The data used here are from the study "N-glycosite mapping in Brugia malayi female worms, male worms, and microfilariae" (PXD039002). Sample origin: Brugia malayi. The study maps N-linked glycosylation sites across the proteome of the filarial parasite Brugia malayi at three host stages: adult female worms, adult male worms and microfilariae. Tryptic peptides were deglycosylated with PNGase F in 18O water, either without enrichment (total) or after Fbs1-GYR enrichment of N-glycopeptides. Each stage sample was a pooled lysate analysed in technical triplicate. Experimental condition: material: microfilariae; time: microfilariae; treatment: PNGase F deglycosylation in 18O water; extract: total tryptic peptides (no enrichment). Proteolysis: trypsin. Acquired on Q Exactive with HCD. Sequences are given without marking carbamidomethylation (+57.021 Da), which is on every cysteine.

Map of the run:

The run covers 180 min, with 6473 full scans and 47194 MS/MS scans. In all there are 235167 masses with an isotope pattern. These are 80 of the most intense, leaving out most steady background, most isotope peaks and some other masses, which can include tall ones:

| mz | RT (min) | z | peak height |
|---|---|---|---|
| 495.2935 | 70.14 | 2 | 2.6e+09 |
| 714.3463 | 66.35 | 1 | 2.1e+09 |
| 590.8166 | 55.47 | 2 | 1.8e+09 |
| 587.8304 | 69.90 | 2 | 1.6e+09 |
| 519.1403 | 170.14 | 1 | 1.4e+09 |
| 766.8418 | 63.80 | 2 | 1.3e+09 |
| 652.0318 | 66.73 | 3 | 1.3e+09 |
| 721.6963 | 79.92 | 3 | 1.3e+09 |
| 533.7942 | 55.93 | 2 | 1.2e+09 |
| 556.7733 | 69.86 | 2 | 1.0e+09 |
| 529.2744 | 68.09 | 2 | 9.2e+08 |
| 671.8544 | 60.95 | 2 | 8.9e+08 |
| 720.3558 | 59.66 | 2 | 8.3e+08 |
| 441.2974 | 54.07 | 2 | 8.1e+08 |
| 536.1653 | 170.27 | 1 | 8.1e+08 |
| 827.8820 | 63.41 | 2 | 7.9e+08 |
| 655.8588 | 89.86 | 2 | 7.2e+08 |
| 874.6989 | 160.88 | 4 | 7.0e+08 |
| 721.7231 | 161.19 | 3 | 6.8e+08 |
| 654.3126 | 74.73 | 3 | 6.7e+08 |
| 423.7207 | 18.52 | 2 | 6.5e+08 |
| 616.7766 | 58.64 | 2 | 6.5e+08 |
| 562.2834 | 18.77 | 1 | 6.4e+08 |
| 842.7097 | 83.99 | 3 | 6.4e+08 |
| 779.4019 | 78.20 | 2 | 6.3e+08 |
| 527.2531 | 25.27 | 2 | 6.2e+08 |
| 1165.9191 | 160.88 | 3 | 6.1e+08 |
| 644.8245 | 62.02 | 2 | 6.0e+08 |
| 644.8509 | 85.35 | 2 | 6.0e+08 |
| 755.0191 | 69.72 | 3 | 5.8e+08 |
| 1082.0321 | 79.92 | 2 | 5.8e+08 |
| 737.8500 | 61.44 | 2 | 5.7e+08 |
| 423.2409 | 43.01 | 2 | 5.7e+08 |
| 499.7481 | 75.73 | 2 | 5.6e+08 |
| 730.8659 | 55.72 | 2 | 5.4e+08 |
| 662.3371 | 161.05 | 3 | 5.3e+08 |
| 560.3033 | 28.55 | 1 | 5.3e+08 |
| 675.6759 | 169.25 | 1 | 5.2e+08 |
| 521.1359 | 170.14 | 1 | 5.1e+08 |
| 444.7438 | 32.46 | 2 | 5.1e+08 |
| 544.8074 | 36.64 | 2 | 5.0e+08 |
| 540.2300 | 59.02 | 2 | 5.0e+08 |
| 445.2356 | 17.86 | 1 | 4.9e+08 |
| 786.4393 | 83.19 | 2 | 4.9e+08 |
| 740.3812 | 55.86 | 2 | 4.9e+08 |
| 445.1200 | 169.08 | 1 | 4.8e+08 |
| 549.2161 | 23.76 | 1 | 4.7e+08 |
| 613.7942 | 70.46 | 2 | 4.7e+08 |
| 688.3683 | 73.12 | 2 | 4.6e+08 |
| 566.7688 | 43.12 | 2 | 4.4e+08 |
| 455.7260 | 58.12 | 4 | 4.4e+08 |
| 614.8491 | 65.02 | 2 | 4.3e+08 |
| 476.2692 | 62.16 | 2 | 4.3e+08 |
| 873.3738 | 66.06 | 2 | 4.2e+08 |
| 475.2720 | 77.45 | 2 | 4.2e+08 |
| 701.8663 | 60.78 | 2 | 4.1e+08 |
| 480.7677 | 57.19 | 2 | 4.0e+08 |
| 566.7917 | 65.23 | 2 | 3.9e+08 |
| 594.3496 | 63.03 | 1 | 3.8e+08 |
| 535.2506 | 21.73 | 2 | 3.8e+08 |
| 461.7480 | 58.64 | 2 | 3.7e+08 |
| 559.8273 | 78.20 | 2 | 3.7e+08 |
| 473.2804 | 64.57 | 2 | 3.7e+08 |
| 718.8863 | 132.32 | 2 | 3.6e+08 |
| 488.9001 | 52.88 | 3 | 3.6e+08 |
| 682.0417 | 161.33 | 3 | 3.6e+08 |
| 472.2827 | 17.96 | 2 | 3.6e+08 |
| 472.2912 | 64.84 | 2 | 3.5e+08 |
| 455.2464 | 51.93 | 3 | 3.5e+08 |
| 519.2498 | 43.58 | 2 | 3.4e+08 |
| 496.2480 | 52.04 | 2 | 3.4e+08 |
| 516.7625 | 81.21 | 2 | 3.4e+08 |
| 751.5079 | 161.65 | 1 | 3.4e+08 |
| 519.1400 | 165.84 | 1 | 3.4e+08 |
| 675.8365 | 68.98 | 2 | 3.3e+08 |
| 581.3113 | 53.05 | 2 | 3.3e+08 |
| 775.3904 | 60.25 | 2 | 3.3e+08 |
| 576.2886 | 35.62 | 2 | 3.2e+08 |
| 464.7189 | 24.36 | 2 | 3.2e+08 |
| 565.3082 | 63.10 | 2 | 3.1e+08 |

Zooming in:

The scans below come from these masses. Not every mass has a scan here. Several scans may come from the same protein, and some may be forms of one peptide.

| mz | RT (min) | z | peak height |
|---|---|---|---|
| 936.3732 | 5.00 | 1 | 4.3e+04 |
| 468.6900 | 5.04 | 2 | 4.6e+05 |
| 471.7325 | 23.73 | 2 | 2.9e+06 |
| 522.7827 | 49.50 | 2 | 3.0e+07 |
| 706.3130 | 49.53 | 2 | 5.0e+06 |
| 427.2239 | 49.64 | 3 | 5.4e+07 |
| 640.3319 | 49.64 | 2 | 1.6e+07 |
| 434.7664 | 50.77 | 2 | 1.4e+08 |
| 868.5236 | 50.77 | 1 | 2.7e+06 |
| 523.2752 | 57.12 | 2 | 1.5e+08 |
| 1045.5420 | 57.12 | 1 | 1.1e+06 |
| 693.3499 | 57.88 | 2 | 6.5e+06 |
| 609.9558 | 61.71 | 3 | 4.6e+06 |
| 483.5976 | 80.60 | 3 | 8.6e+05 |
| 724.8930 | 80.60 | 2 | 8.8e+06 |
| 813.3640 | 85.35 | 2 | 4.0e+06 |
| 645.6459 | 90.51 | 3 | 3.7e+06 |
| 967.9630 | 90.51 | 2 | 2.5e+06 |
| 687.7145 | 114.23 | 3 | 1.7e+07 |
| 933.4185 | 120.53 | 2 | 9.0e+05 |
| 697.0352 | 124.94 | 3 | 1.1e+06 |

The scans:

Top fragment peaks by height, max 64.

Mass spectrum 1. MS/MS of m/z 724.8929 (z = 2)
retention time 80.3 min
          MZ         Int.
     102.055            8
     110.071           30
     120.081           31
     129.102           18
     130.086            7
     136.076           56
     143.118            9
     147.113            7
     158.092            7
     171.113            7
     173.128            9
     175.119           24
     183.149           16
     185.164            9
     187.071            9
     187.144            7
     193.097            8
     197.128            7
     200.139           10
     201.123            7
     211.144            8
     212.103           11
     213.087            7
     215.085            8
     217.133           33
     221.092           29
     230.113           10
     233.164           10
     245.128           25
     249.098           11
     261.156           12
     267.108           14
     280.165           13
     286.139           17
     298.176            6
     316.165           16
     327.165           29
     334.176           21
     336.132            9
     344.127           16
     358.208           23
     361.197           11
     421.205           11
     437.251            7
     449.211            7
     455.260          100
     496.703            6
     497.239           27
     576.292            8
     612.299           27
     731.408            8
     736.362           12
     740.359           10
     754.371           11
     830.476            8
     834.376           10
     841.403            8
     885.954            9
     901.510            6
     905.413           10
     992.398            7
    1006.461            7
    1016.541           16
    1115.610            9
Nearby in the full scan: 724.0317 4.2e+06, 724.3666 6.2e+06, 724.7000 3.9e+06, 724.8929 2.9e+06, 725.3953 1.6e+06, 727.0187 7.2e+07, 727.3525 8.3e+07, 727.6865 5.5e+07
Ion assignments: y1 (147.113), y2 (261.156), y3 (358.208), y4 (455.260), y6 (731.408), y7 (830.476), y8 (901.510), y9 (1016.541), y10 (1115.610), b2 (221.092), b3 (334.176), y1-H2O (129.102), y1-NH3 (130.086), y4-H2O (437.251), b3-H2O (316.165), a2 (193.097), int. VDA (286.139), immonium Y (136.076)
Ranked matches:
* YGLVDAVYLPPNK (prob. 99%)
Protein: BMA-CPL-7 (Bma-cpl-7, A0A0J9Y464)

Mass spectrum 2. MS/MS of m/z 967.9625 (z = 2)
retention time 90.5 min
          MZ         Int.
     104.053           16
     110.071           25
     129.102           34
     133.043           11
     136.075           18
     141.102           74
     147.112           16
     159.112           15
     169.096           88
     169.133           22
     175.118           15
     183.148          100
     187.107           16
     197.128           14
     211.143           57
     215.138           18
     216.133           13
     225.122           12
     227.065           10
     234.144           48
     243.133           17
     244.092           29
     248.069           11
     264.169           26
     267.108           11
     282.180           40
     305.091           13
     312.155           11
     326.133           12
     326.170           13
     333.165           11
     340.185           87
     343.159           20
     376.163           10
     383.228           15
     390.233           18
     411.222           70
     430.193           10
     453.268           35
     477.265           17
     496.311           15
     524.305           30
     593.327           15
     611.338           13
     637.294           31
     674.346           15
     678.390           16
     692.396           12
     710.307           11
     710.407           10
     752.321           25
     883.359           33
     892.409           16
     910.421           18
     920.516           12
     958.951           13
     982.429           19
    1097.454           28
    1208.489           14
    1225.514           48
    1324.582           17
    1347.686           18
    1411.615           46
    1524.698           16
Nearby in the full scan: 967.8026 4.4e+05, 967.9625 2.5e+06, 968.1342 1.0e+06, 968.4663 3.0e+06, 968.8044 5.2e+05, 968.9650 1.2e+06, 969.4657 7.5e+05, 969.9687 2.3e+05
Ion assignments: y1 (147.112), y2 (234.144), y4 (390.233), y5 (477.265), y6 (637.294), y7 (752.321), y8 (883.359), y9 (982.429), y10 (1097.454), y11 (1225.514), y12 (1324.582), y13 (1411.615), y14 (1524.698), b2 (169.096), b3 (282.180), b4 (411.222), b5 (524.305), b6 (611.338), b7 (710.407), y1-H2O (129.102), y2-H2O (216.133), y11-NH3 (1208.489), b3-H2O (264.169), b6-H2O (593.327), b7-H2O (692.396), a2 (141.102), a4 (383.228), a5 (496.311), parent-H2O²⁺ (958.951), int. SV-CO (159.112), int. PI-CO (183.148), int. SV (187.107), int. PI (211.143), int. IE-CO (215.138), int. IE-H2O (225.122), int. IE (243.133), int. QD (244.092), int. CS (248.069), int. CSG (305.091), int. PIE (340.185), int. VQD (343.159), int. SVQD (430.193), int. PIEL (453.268), immonium M (104.053), immonium C(cam) (133.043)
Ranked matches:
* APIELSVQDVMDCSGVSK (prob. 99%)
Protein: BMA-CPL-7 (Bma-cpl-7, A0A0J9Y464)

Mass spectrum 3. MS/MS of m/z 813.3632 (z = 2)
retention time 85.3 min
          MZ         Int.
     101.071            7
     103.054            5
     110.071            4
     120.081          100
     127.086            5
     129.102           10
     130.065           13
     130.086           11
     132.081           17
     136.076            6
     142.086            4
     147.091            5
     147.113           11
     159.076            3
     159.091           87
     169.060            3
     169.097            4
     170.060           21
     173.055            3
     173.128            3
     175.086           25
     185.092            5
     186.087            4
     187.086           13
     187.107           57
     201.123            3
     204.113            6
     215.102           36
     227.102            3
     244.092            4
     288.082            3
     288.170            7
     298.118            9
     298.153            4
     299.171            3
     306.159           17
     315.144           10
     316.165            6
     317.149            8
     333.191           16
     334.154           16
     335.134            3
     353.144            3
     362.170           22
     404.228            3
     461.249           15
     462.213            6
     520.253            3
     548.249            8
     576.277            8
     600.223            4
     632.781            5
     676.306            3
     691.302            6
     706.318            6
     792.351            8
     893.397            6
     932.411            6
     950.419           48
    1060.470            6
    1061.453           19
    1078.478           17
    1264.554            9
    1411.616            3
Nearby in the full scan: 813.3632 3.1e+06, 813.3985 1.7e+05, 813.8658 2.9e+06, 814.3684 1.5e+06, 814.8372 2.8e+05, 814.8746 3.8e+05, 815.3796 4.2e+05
Ion assignments: y1 (147.113), y2 (333.191), y3 (404.228), y4 (461.249), y5 (576.277), y6 (691.302), y7 (792.351), y8 (893.397), y9 (950.419), y10 (1078.478), y11 (1264.554), y11²⁺ (632.781), y12 (1411.616), y12²⁺ (706.318), b2 (215.102), b3 (362.170), b4 (548.249), b5 (676.306), y1-H2O (129.102), y1-NH3 (130.086), y2-NH3 (316.165), y9-H2O (932.411), y10-H2O (1060.470), y10-NH3 (1061.453), a2 (187.107), a4 (520.253), int. GT (159.076), int. DG (173.055), int. QG (186.087), int. DGA (244.092), int. DDG (288.082), int. FW-CO (306.159), int. WQ (315.144), int. FW (334.154), int. FWQ (462.213), immonium Q (101.071), immonium F (120.081), immonium W (159.091)
Ranked matches:
* DVFWQGTTDDGAWK (prob. 99%)
Protein: NAD-dependent protein deacetylase (Bm10453, A0A0J9XZ03)

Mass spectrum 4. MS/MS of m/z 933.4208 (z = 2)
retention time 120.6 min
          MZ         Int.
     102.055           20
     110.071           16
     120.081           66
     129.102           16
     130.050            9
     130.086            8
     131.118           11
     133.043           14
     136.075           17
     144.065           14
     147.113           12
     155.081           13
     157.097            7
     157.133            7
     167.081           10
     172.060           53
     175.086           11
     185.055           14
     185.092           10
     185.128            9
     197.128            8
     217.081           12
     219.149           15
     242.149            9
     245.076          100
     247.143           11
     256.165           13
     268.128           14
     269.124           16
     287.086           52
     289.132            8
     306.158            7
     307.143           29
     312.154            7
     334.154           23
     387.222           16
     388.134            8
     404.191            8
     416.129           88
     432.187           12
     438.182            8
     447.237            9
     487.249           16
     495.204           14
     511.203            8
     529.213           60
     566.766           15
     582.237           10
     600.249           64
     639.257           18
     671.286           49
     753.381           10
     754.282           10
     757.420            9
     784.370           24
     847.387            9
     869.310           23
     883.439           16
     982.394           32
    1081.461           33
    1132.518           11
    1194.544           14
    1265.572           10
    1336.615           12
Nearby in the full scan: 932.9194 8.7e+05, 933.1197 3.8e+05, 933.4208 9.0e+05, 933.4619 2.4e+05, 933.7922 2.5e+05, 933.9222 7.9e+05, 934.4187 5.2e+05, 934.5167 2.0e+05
Ion assignments: y1 (147.113), y2 (307.143), y3 (438.182), y4 (495.204), y5 (582.237), y6 (639.257), y7 (754.282), y8 (869.310), y9 (982.394), y10 (1081.461), y11 (1194.544), y12 (1265.572), y13 (1336.615), y16²⁺ (847.387), y1-H2O (129.102), y1-NH3 (130.086), y2-H2O (289.132), immonium E (102.055), immonium C(cam) (133.043)
Ranked matches:
* GDEEVAALVIDN[Deamidated]GSGMCK (prob. 99%)
Protein: Actin (P90689)

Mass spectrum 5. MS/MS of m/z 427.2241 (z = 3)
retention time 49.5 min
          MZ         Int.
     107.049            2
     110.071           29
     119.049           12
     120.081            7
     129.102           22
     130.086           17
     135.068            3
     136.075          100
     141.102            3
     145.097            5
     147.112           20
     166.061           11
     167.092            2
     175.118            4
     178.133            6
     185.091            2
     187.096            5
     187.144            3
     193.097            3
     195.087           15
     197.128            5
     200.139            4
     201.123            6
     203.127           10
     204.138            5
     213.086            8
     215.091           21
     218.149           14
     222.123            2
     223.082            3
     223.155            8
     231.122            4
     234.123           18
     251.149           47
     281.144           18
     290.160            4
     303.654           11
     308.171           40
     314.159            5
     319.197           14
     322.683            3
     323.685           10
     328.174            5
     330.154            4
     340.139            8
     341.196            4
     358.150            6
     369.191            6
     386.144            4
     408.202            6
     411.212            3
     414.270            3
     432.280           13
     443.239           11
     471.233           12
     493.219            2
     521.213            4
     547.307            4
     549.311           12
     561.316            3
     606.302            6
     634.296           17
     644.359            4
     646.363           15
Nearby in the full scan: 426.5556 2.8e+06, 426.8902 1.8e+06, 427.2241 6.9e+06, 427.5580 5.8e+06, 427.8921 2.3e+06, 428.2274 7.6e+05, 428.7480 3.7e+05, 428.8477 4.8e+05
Ion assignments: y1 (147.112), y2 (218.149), y3 (319.197), y4 (432.280), y5 (547.307), y6 (644.359), y6²⁺ (322.683), b2 (251.149), b3 (308.171), b4 (471.233), b5 (634.296), y1-H2O (129.102), y1-NH3 (130.086), y2-H2O (200.139), y2-NH3 (201.123), y4-H2O (414.270), b3-H2O (290.160), a2 (223.155), a4 (443.239), a5 (606.302), int. HG-CO (167.092), int. PD-CO (185.091), int. HG (195.087), int. PD (213.086), int. HGY (358.150), int. HGYY (521.213), immonium H (110.071), immonium Y (136.075)
Ranked matches:
* LHGYYPDLTAK with an M+2 precursor (prob. 99%)
Protein: BMA-CPL-7 (Bma-cpl-7, A0A0J9Y464)

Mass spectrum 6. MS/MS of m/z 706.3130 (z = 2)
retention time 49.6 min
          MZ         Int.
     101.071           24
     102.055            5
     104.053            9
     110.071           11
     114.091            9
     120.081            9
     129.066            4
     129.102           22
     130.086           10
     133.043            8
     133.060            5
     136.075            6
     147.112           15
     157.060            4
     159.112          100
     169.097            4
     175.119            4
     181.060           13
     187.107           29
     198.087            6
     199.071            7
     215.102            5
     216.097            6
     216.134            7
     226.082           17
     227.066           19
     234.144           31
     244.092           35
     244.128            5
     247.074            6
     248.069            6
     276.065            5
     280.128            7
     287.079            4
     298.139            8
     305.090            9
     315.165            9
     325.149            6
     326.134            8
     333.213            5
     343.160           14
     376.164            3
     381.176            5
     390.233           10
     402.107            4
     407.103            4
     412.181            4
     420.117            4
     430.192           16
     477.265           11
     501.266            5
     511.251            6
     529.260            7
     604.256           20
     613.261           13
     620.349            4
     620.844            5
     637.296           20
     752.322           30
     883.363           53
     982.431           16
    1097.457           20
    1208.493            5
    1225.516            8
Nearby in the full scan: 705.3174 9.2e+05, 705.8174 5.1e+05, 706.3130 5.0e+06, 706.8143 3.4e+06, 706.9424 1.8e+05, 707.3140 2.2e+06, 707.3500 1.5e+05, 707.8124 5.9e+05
Against scan 2, this peptide measures about 523.30 Da lighter. Shared peaks include scan 2's y4, y5, y6, y7, y8, y9, y10 and y11. Moved by the same mass: that scan's b7 to 187.107 (b2 here).
Ion assignments: y1 (147.112), y2 (234.144), y3 (333.213), y4 (390.233), y5 (477.265), y6 (637.296), y7 (752.322), y8 (883.363), y9 (982.431), y10 (1097.457), y11 (1225.516), y11²⁺ (613.261), b2 (187.107), b3 (315.165), b4 (430.192), b5 (529.260), y1-H2O (129.102), y1-NH3 (130.086), y2-H2O (216.134), y11-NH3 (1208.493), y11-H2O²⁺ (604.256), b2-H2O (169.097), b3-NH3 (298.139), b4-H2O (412.181), b5-H2O (511.251), a2 (159.112), a5 (501.266), int. DV (215.102), int. QD-CO (216.097), int. QD (244.092), int. SGV (244.128), int. MD (247.074), int. CS (248.069), int. DC (276.065), int. CSG-H2O (287.079), int. CSG (305.090), int. VQD (343.160), int. MDC (407.103), int. DCSG (420.117), immonium Q (101.071), immonium M (104.053), immonium C(cam) (133.043)
Ranked matches:
* SVQDVMDCSGVSK (prob. 99%)
Protein: BMA-CPL-7 (Bma-cpl-7, A0A0J9Y464)

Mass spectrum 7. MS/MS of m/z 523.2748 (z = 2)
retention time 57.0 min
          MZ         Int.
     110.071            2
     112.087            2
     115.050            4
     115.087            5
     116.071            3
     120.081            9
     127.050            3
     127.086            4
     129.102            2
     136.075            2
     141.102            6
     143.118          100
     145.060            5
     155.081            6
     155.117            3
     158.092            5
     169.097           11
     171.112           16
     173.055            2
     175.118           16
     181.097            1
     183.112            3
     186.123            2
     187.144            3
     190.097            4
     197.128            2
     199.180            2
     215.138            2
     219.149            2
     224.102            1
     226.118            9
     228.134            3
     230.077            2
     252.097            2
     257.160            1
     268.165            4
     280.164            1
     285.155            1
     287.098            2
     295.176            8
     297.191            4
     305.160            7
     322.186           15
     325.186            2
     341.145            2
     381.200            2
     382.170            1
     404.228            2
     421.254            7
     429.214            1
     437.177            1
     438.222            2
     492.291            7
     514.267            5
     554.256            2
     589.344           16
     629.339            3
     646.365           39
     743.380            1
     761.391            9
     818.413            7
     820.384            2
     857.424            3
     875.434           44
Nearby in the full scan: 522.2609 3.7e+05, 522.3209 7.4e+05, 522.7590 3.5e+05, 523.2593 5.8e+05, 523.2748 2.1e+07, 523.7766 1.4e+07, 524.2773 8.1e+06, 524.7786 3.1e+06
Ion assignments: y1 (175.118), y2 (322.186), y3 (421.254), y4 (492.291), y5 (589.344), y5²⁺ (295.176), y6 (646.365), y7 (761.391), y7²⁺ (381.200), y8 (818.413), y9 (875.434), y9²⁺ (438.222), b2 (171.112), b3 (228.134), b4 (285.155), b7 (554.256), y1-NH3 (158.092), y2-NH3 (305.160), y3-NH3 (404.228), y6-NH3 (629.339), b5-H2O (382.170), a2 (143.118), a4 (257.160), parent-H2O²⁺ (514.267), int. GG (115.050), int. GP-CO (127.086), int. PA-CO (141.102), int. GN[Deamidated]-CO (145.060), int. GP (155.081), int. PA (169.097), int. GN[Deamidated] (173.055), int. GPA (226.118), int. GGN[Deamidated] (230.077), int. PAV (268.165), int. GGN[Deamidated]G (287.098), int. GPAV (325.186), int. N[Deamidated]GPA (341.145), immonium R-NH3 (112.087), immonium F (120.081)
Ranked matches:
* GIGGN[Deamidated]GPAVFR (prob. 99%)
Protein: BMA-CPL-7 (Bma-cpl-7, A0A0J9Y464)

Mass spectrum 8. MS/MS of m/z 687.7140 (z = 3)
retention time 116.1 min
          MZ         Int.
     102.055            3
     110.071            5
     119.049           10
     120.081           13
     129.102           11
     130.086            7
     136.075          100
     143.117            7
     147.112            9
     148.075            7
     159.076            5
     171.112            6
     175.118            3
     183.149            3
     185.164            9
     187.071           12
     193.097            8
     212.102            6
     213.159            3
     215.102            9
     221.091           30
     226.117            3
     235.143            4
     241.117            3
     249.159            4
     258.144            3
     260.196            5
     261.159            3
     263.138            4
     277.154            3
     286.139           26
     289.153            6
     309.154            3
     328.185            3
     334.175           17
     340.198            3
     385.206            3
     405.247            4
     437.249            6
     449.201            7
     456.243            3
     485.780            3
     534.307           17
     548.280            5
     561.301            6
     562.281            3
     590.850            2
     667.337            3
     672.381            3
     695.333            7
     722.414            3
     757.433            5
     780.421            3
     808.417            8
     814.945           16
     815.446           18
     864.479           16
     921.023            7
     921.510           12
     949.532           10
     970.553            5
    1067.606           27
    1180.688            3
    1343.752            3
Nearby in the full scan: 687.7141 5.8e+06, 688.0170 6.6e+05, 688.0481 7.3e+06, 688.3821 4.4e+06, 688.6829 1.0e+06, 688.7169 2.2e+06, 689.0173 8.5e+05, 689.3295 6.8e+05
Relative to scan 1, the neutral mass is about 612.35 Da heavier. Recurring here: that scan's b2, b3 and y1. Shifted by that mass: that scan's y3 to 970.553 (y8 here), y4 to 1067.606 (y9 here), y6 to 1343.752 (y11 here).
Ion assignments: y1 (147.112), y2 (260.196), y8 (970.553), y8²⁺ (485.780), y9 (1067.606), y9²⁺ (534.307), y10 (1180.688), y10²⁺ (590.850), y11 (1343.752), y11²⁺ (672.381), y13²⁺ (757.433), y14²⁺ (814.945), y15²⁺ (864.479), y16²⁺ (921.023), y17²⁺ (949.532), b2 (221.091), b3 (334.175), y1-H2O (129.102), y1-NH3 (130.086), a2 (193.097), int. GL-CO (143.117), int. DA-CO (159.076), int. GL (171.112), int. LV-CO (185.164), int. DA (187.071), int. PN (212.102), int. LV (213.159), int. VD (215.102), int. VY-CO (235.143), int. YL-CO (249.159), int. KE (258.144), int. VY (263.138), int. YL (277.154), int. VDA (286.139), int. PPN (309.154), int. LVD (328.185), int. PNK (340.198), int. GLVD (385.206), int. PPNK (437.249), int. DAVY (449.201), int. PPNKEE (695.333), immonium E (102.055), immonium Y (136.075), y14²⁺ 13C (815.446)
Ranked matches:
* YGLVDAVYLPPNKEEILK (prob. 99%)
Protein: BMA-CPL-7 (Bma-cpl-7, A0A0J9Y464)

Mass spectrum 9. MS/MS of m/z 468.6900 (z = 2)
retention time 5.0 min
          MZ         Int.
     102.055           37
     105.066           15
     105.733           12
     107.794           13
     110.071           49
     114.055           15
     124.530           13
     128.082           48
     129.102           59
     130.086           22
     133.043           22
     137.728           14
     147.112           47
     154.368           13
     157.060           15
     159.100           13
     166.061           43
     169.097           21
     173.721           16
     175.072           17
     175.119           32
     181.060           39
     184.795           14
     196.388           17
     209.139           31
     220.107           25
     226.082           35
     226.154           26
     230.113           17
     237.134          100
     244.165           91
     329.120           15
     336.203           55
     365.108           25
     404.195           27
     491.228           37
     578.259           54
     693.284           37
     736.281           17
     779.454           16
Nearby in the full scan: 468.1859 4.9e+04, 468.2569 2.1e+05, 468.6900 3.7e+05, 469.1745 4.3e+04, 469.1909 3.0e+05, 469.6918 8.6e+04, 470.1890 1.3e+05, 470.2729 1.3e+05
Ion assignments: y1 (147.112), y2 (244.165), y3 (404.195), y4 (491.228), y5 (578.259), y6 (693.284), y1-H2O (129.102), y1-NH3 (130.086), y2-H2O (226.154), b2-H2O (226.082), a1 (102.055), immonium C(cam) (133.043)
Ranked matches:
* ENDSSCPK (prob. 99%)
Protein: BMA-CPL-7 (Bma-cpl-7, A0A0J9Y464)

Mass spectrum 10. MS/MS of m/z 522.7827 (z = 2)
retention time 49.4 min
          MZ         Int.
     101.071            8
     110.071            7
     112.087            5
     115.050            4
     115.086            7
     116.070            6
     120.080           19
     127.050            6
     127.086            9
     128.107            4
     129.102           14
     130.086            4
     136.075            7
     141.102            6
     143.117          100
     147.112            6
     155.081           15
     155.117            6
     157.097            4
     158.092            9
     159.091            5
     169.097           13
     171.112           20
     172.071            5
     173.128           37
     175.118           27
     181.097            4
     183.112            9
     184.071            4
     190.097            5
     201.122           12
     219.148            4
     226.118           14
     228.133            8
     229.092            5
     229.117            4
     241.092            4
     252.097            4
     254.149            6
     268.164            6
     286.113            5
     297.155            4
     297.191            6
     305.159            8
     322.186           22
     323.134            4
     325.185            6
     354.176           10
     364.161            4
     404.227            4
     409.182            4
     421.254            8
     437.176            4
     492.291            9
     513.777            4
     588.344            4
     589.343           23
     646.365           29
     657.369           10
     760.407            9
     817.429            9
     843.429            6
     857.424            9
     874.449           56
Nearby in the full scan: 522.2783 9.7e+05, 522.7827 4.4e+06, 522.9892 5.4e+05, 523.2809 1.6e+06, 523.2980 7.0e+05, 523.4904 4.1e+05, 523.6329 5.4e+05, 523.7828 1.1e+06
Compared with scan 7, this peptide measures about 0.98 Da lighter. Shared peaks include scan 7's b2, b3, y1, y2, y3, y4, y5 and y6. Shifted by that mass: scan 7's y7 to 760.407, y8 to 817.429, y9 to 874.449.
Ion assignments: y1 (175.118), y2 (322.186), y3 (421.254), y4 (492.291), y5 (589.343), y6 (646.365), y7 (760.407), y8 (817.429), y9 (874.449), b2 (171.112), b3 (228.133), y1-NH3 (158.092), y2-NH3 (305.159), y3-NH3 (404.227), y9-NH3 (857.424), a2 (143.117), parent-H2O²⁺ (513.777), int. GG (115.050), int. GP-CO (127.086), int. PA-CO (141.102), int. GP (155.081), int. PA (169.097), int. GN (172.071), int. GPA (226.118), int. GGN (229.092), int. PAV (268.164), int. GGNG (286.113), int. GPAV (325.185), immonium R-NH3 (112.087), immonium F (120.080)
Ranked matches:
* GIGGNGPAVFR (prob. 99%)
Protein: BMA-CPL-7 (Bma-cpl-7, A0A0J9Y464)

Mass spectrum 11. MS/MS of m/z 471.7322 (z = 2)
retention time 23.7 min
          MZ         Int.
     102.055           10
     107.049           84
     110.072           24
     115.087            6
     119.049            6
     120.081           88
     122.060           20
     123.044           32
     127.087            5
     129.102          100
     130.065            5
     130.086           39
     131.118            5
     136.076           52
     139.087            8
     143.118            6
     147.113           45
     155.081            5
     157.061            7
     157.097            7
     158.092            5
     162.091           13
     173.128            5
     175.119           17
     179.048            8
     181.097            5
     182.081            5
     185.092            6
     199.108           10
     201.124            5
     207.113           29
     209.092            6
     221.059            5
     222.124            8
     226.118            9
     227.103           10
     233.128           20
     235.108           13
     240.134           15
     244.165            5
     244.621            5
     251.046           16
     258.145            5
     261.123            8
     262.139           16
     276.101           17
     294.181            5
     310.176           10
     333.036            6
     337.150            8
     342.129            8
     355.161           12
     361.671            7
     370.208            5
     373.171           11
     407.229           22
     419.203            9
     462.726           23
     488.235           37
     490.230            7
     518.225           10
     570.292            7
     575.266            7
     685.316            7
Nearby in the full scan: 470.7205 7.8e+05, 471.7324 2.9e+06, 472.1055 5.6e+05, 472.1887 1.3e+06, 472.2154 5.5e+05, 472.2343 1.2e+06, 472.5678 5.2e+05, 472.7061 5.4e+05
Ion assignments: y1 (147.113), y2 (310.176), y3 (407.229), y4 (570.292), y5 (685.316), b2 (258.145), b3 (373.171), y1-H2O (129.102), y1-NH3 (130.086), b2-H2O (240.134), b3-H2O (355.161), b4-H2O (518.225), a1 (102.055), parent-H2O²⁺ (462.726), immonium Y (136.076)
Ranked matches:
* EKDYPYK (prob. 85%)
* something else (prob. 15%)
Protein: BMA-CPL-7 (Bma-cpl-7, A0A0J9Y464)

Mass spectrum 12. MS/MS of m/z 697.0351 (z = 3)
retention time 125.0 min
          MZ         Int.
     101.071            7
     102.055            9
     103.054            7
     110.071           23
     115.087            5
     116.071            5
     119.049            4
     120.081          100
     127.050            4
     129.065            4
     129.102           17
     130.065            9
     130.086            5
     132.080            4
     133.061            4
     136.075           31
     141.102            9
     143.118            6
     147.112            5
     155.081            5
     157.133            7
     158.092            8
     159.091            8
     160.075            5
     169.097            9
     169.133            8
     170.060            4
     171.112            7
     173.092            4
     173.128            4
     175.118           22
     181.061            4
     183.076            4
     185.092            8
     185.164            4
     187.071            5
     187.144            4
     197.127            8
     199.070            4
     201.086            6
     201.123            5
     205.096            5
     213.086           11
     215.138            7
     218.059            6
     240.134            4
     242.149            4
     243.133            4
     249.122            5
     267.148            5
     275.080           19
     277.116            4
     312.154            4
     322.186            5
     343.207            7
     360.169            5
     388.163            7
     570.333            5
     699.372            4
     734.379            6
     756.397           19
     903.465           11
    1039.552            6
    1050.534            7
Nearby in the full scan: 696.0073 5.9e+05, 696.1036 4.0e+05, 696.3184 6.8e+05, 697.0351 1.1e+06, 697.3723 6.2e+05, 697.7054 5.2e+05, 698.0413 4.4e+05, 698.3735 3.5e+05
Ion assignments: y1 (175.118), y3 (343.207), y5 (570.333), y6 (699.372), y7 (756.397), y8 (903.465), y9 (1050.534), b2 (218.059), b3 (275.080), b4 (388.163), b10 (1039.552), y1-NH3 (158.092), a4 (360.169), immonium E (102.055), immonium F (120.081)
Ranked matches:
* CGGIVKPDIVFFGENLPAR (prob. 99%)
Protein: NAD-dependent protein deacetylase (Bm10453, A0A0J9XZ03)

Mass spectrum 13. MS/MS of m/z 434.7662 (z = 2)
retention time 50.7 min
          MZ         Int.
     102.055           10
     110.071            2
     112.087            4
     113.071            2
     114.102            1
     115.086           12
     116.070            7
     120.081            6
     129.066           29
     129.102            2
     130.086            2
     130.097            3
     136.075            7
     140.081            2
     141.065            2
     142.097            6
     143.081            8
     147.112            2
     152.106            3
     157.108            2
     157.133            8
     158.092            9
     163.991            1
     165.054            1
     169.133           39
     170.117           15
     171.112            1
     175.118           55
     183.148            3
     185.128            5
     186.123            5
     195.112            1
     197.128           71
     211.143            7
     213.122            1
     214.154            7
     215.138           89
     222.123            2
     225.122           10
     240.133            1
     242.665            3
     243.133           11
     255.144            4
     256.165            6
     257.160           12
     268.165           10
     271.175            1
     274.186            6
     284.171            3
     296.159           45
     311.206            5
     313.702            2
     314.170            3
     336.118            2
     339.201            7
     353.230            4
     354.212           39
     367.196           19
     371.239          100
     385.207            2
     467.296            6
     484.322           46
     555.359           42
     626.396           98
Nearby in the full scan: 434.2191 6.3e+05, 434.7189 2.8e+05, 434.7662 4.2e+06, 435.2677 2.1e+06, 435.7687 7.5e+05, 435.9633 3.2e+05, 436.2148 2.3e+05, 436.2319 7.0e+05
Ion assignments: y1 (175.118), y2 (274.186), y3 (371.239), y4 (484.322), y4²⁺ (242.665), y5 (555.359), y6 (626.396), y6²⁺ (313.702), b2 (243.133), b3 (314.170), b4 (385.207), y1-H2O (157.108), y1-NH3 (158.092), y2-NH3 (257.160), y3-H2O (353.230), y3-NH3 (354.212), y4-NH3 (467.296), b2-H2O (225.122), b3-H2O (296.159), b4-H2O (367.196), a1 (102.055), a2 (215.138), int. AA-CO (115.086), int. AA (143.081), int. IA-CO (157.133), int. PV-CO (169.133), int. LP-CO (183.148), int. IA (185.128), int. PV (197.128), int. LP (211.143), int. IAA (256.165), immonium R-NH3 (112.087)
Ranked matches:
* EIAALPVR (prob. 99%)
Protein: BMA-CPL-7 (Bma-cpl-7, A0A0J9Y464)

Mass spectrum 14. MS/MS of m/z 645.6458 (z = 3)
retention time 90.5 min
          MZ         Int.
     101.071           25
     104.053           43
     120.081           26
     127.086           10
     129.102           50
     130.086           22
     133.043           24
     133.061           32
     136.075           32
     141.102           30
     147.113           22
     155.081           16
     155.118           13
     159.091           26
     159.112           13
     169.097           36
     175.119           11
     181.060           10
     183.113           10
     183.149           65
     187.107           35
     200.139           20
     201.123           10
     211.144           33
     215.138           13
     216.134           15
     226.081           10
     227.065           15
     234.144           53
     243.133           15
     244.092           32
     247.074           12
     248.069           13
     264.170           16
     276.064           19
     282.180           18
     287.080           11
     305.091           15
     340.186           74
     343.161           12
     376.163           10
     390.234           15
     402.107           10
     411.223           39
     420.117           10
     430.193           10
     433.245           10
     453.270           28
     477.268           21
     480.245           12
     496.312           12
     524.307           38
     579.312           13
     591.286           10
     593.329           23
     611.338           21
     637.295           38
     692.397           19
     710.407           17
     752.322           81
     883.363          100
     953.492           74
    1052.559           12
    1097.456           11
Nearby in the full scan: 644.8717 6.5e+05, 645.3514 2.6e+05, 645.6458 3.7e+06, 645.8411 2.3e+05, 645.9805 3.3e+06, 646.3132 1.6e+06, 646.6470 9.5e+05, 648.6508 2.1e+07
The same neutral mass as scan 2, in a different charge state and at about the same time. Recurring here: scan 2's y1, y2, y4, y5, y6, y7, y8 and y10.
Ion assignments: y1 (147.113), y2 (234.144), y4 (390.234), y5 (477.268), y6 (637.295), y7 (752.322), y8 (883.363), y10 (1097.456), b2 (169.097), b3 (282.180), b4 (411.223), b5 (524.307), b6 (611.338), b7 (710.407), b9 (953.492), b10 (1052.559), y1-H2O (129.102), y1-NH3 (130.086), y2-H2O (216.134), y4-NH3²⁺ (187.107), b3-H2O (264.170), b6-H2O (593.329), b7-H2O (692.397), a2 (141.102), a5 (496.312), int. LS-H2O (183.113), int. PI-CO (183.149), int. LS (201.123), int. PI (211.144), int. IE-CO (215.138), int. IE (243.133), int. QD (244.092), int. MD (247.074), int. CS (248.069), int. DC (276.064), int. CSG-H2O (287.080), int. CSG (305.091), int. PIE (340.186), int. VQD (343.161), int. DCSG (420.117), int. SVQD (430.193), int. PIEL (453.270), immonium Q (101.071), immonium M (104.053), immonium C(cam) (133.043)
Ranked matches:
* APIELSVQDVMDCSGVSK (prob. 99%)
Protein: BMA-CPL-7 (Bma-cpl-7, A0A0J9Y464)

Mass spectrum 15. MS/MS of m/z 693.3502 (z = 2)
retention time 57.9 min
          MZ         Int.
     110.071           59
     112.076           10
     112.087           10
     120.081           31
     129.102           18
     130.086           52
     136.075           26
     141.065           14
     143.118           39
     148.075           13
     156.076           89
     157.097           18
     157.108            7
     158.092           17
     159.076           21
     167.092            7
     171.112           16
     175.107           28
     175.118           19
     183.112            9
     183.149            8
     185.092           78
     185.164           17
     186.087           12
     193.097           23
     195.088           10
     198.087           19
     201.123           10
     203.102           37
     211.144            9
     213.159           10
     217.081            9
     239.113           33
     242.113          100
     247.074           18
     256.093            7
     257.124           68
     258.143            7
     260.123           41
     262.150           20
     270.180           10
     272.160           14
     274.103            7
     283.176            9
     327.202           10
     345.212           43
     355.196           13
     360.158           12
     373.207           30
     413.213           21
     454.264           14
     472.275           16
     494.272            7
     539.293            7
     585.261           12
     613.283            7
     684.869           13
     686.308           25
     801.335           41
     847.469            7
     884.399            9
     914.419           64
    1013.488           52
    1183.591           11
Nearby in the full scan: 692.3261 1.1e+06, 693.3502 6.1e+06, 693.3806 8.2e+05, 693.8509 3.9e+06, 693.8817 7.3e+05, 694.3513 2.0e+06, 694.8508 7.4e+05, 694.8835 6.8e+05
Ion assignments: y1 (156.076), y2 (257.124), y4 (413.213), y6 (585.261), y7 (686.308), y8 (801.335), y9 (914.419), y10 (1013.488), y12 (1183.591), b2 (203.102), b3 (260.123), b4 (373.207), b5 (472.275), y2-H2O (239.113), b2-H2O (185.092), b3-H2O (242.113), b4-H2O (355.196), b5-H2O (454.264), a2 (175.107), a4 (345.212), int. GV-CO (129.102), int. TG-H2O (141.065), int. GI-CO (143.118), int. GV (157.097), int. TG (159.076), int. GI (171.112), int. VT-H2O (183.112), int. IV-CO (185.164), int. VT (201.123), int. IV (213.159), int. DT (217.081), int. DTG-H2O (256.093), int. GVT (258.143), int. GIV (270.180), int. TGI (272.160), int. DTG (274.103), immonium H (110.071)
Ranked matches:
* TTGIVLDTGDGVTH (prob. 99%)
Protein: Actin (P90689)

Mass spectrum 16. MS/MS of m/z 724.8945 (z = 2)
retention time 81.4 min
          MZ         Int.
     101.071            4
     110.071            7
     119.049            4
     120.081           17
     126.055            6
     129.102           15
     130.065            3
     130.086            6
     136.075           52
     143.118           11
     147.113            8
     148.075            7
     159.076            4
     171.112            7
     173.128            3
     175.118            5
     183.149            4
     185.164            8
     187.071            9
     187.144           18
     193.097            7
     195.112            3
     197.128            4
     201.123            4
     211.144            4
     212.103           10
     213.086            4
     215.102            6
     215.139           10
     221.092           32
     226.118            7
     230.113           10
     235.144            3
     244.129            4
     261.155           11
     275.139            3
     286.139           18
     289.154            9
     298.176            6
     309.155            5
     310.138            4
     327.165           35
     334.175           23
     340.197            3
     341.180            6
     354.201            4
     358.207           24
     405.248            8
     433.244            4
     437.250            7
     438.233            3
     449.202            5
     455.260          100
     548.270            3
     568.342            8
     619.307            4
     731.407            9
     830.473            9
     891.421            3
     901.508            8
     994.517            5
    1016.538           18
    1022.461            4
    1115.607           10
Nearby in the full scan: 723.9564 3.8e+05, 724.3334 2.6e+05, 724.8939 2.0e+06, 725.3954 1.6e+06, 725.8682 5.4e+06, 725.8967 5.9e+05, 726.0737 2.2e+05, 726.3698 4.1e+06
Same precursor as scan 1. Shared peaks include scan 1's y2, y3, y4, y6, y7, y8, y9 and y10.
Ion assignments: y1 (147.113), y2 (261.155), y3 (358.207), y4 (455.260), y5 (568.342), y6 (731.407), y7 (830.473), y8 (901.508), y9 (1016.538), y10 (1115.607), b2 (221.092), b3 (334.175), b4 (433.244), b5 (548.270), b6 (619.307), b9 (994.517), y1-H2O (129.102), y1-NH3 (130.086), y2-NH3 (244.129), y3-H2O (340.197), y3-NH3 (341.180), y4-H2O (437.250), y4-NH3 (438.233), a2 (193.097), a4 (405.248), int. GL-CO (143.118), int. DA-CO (159.076), int. GL (171.112), int. LP-CO (183.149), int. DA (187.071), int. PP (195.112), int. LP (211.144), int. PN (212.103), int. VD (215.102), int. VDA (286.139), int. PPN (309.155), int. DAVY (449.202), immonium Y (136.075)
Ranked matches:
* YGLVDAVYLPPNK (prob. 99%)
Protein: BMA-CPL-7 (Bma-cpl-7, A0A0J9Y464)

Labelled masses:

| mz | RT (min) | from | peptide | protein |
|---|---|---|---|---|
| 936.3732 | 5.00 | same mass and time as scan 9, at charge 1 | ENDSSCPK | Bma-cpl-7 |
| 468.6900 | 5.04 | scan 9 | ENDSSCPK | Bma-cpl-7 |
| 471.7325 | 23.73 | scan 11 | EKDYPYK | Bma-cpl-7 |
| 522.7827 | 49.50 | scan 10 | GIGGNGPAVFR | Bma-cpl-7 |
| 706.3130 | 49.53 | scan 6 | SVQDVMDCSGVSK | Bma-cpl-7 |
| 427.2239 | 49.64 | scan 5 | LHGYYPDLTAK with an M+2 precursor | Bma-cpl-7 |
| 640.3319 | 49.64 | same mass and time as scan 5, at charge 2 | LHGYYPDLTAK with an M+2 precursor | Bma-cpl-7 |
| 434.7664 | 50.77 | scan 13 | EIAALPVR | Bma-cpl-7 |
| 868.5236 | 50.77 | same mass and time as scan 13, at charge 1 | EIAALPVR | Bma-cpl-7 |
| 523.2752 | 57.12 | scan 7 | GIGGN[Deamidated]GPAVFR | Bma-cpl-7 |
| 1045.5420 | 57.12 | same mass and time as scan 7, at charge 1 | GIGGN[Deamidated]GPAVFR | Bma-cpl-7 |
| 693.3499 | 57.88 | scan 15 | TTGIVLDTGDGVTH | Actin (P90689) |
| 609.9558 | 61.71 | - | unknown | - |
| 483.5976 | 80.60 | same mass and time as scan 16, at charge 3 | YGLVDAVYLPPNK | Bma-cpl-7 |
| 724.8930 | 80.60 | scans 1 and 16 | YGLVDAVYLPPNK | Bma-cpl-7 |
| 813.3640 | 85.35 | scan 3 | DVFWQGTTDDGAWK | NAD-dependent protein deacetylase (A0A0J9XZ03) |
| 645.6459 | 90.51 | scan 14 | APIELSVQDVMDCSGVSK | Bma-cpl-7 |
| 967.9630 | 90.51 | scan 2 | APIELSVQDVMDCSGVSK | Bma-cpl-7 |
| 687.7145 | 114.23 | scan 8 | YGLVDAVYLPPNKEEILK | Bma-cpl-7 |
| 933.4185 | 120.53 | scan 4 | GDEEVAALVIDN[Deamidated]GSGMCK | Actin (P90689) |
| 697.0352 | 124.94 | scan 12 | CGGIVKPDIVFFGENLPAR | NAD-dependent protein deacetylase (A0A0J9XZ03) |

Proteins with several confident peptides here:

- Scans 1, 2, 5, 6, 7, 8, 9, 10, 11, 13, 14 and 16: 9 peptides of BMA-CPL-7 (Bma-cpl-7, A0A0J9Y464). These scans cover residues 133-143, 167-174, 202-219, 222-232, 242-256 and 264-281 of its 357 residues.
- Scans 3 and 12: 2 peptides of NAD-dependent protein deacetylase (Bm10453, A0A0J9XZ03). These scans cover residues 227-245 and 319-332 of its 399 residues.
- Scans 4 and 15: 2 peptides of Actin (P90689). These scans cover residues 2-19 and 149-162 of its 376 residues.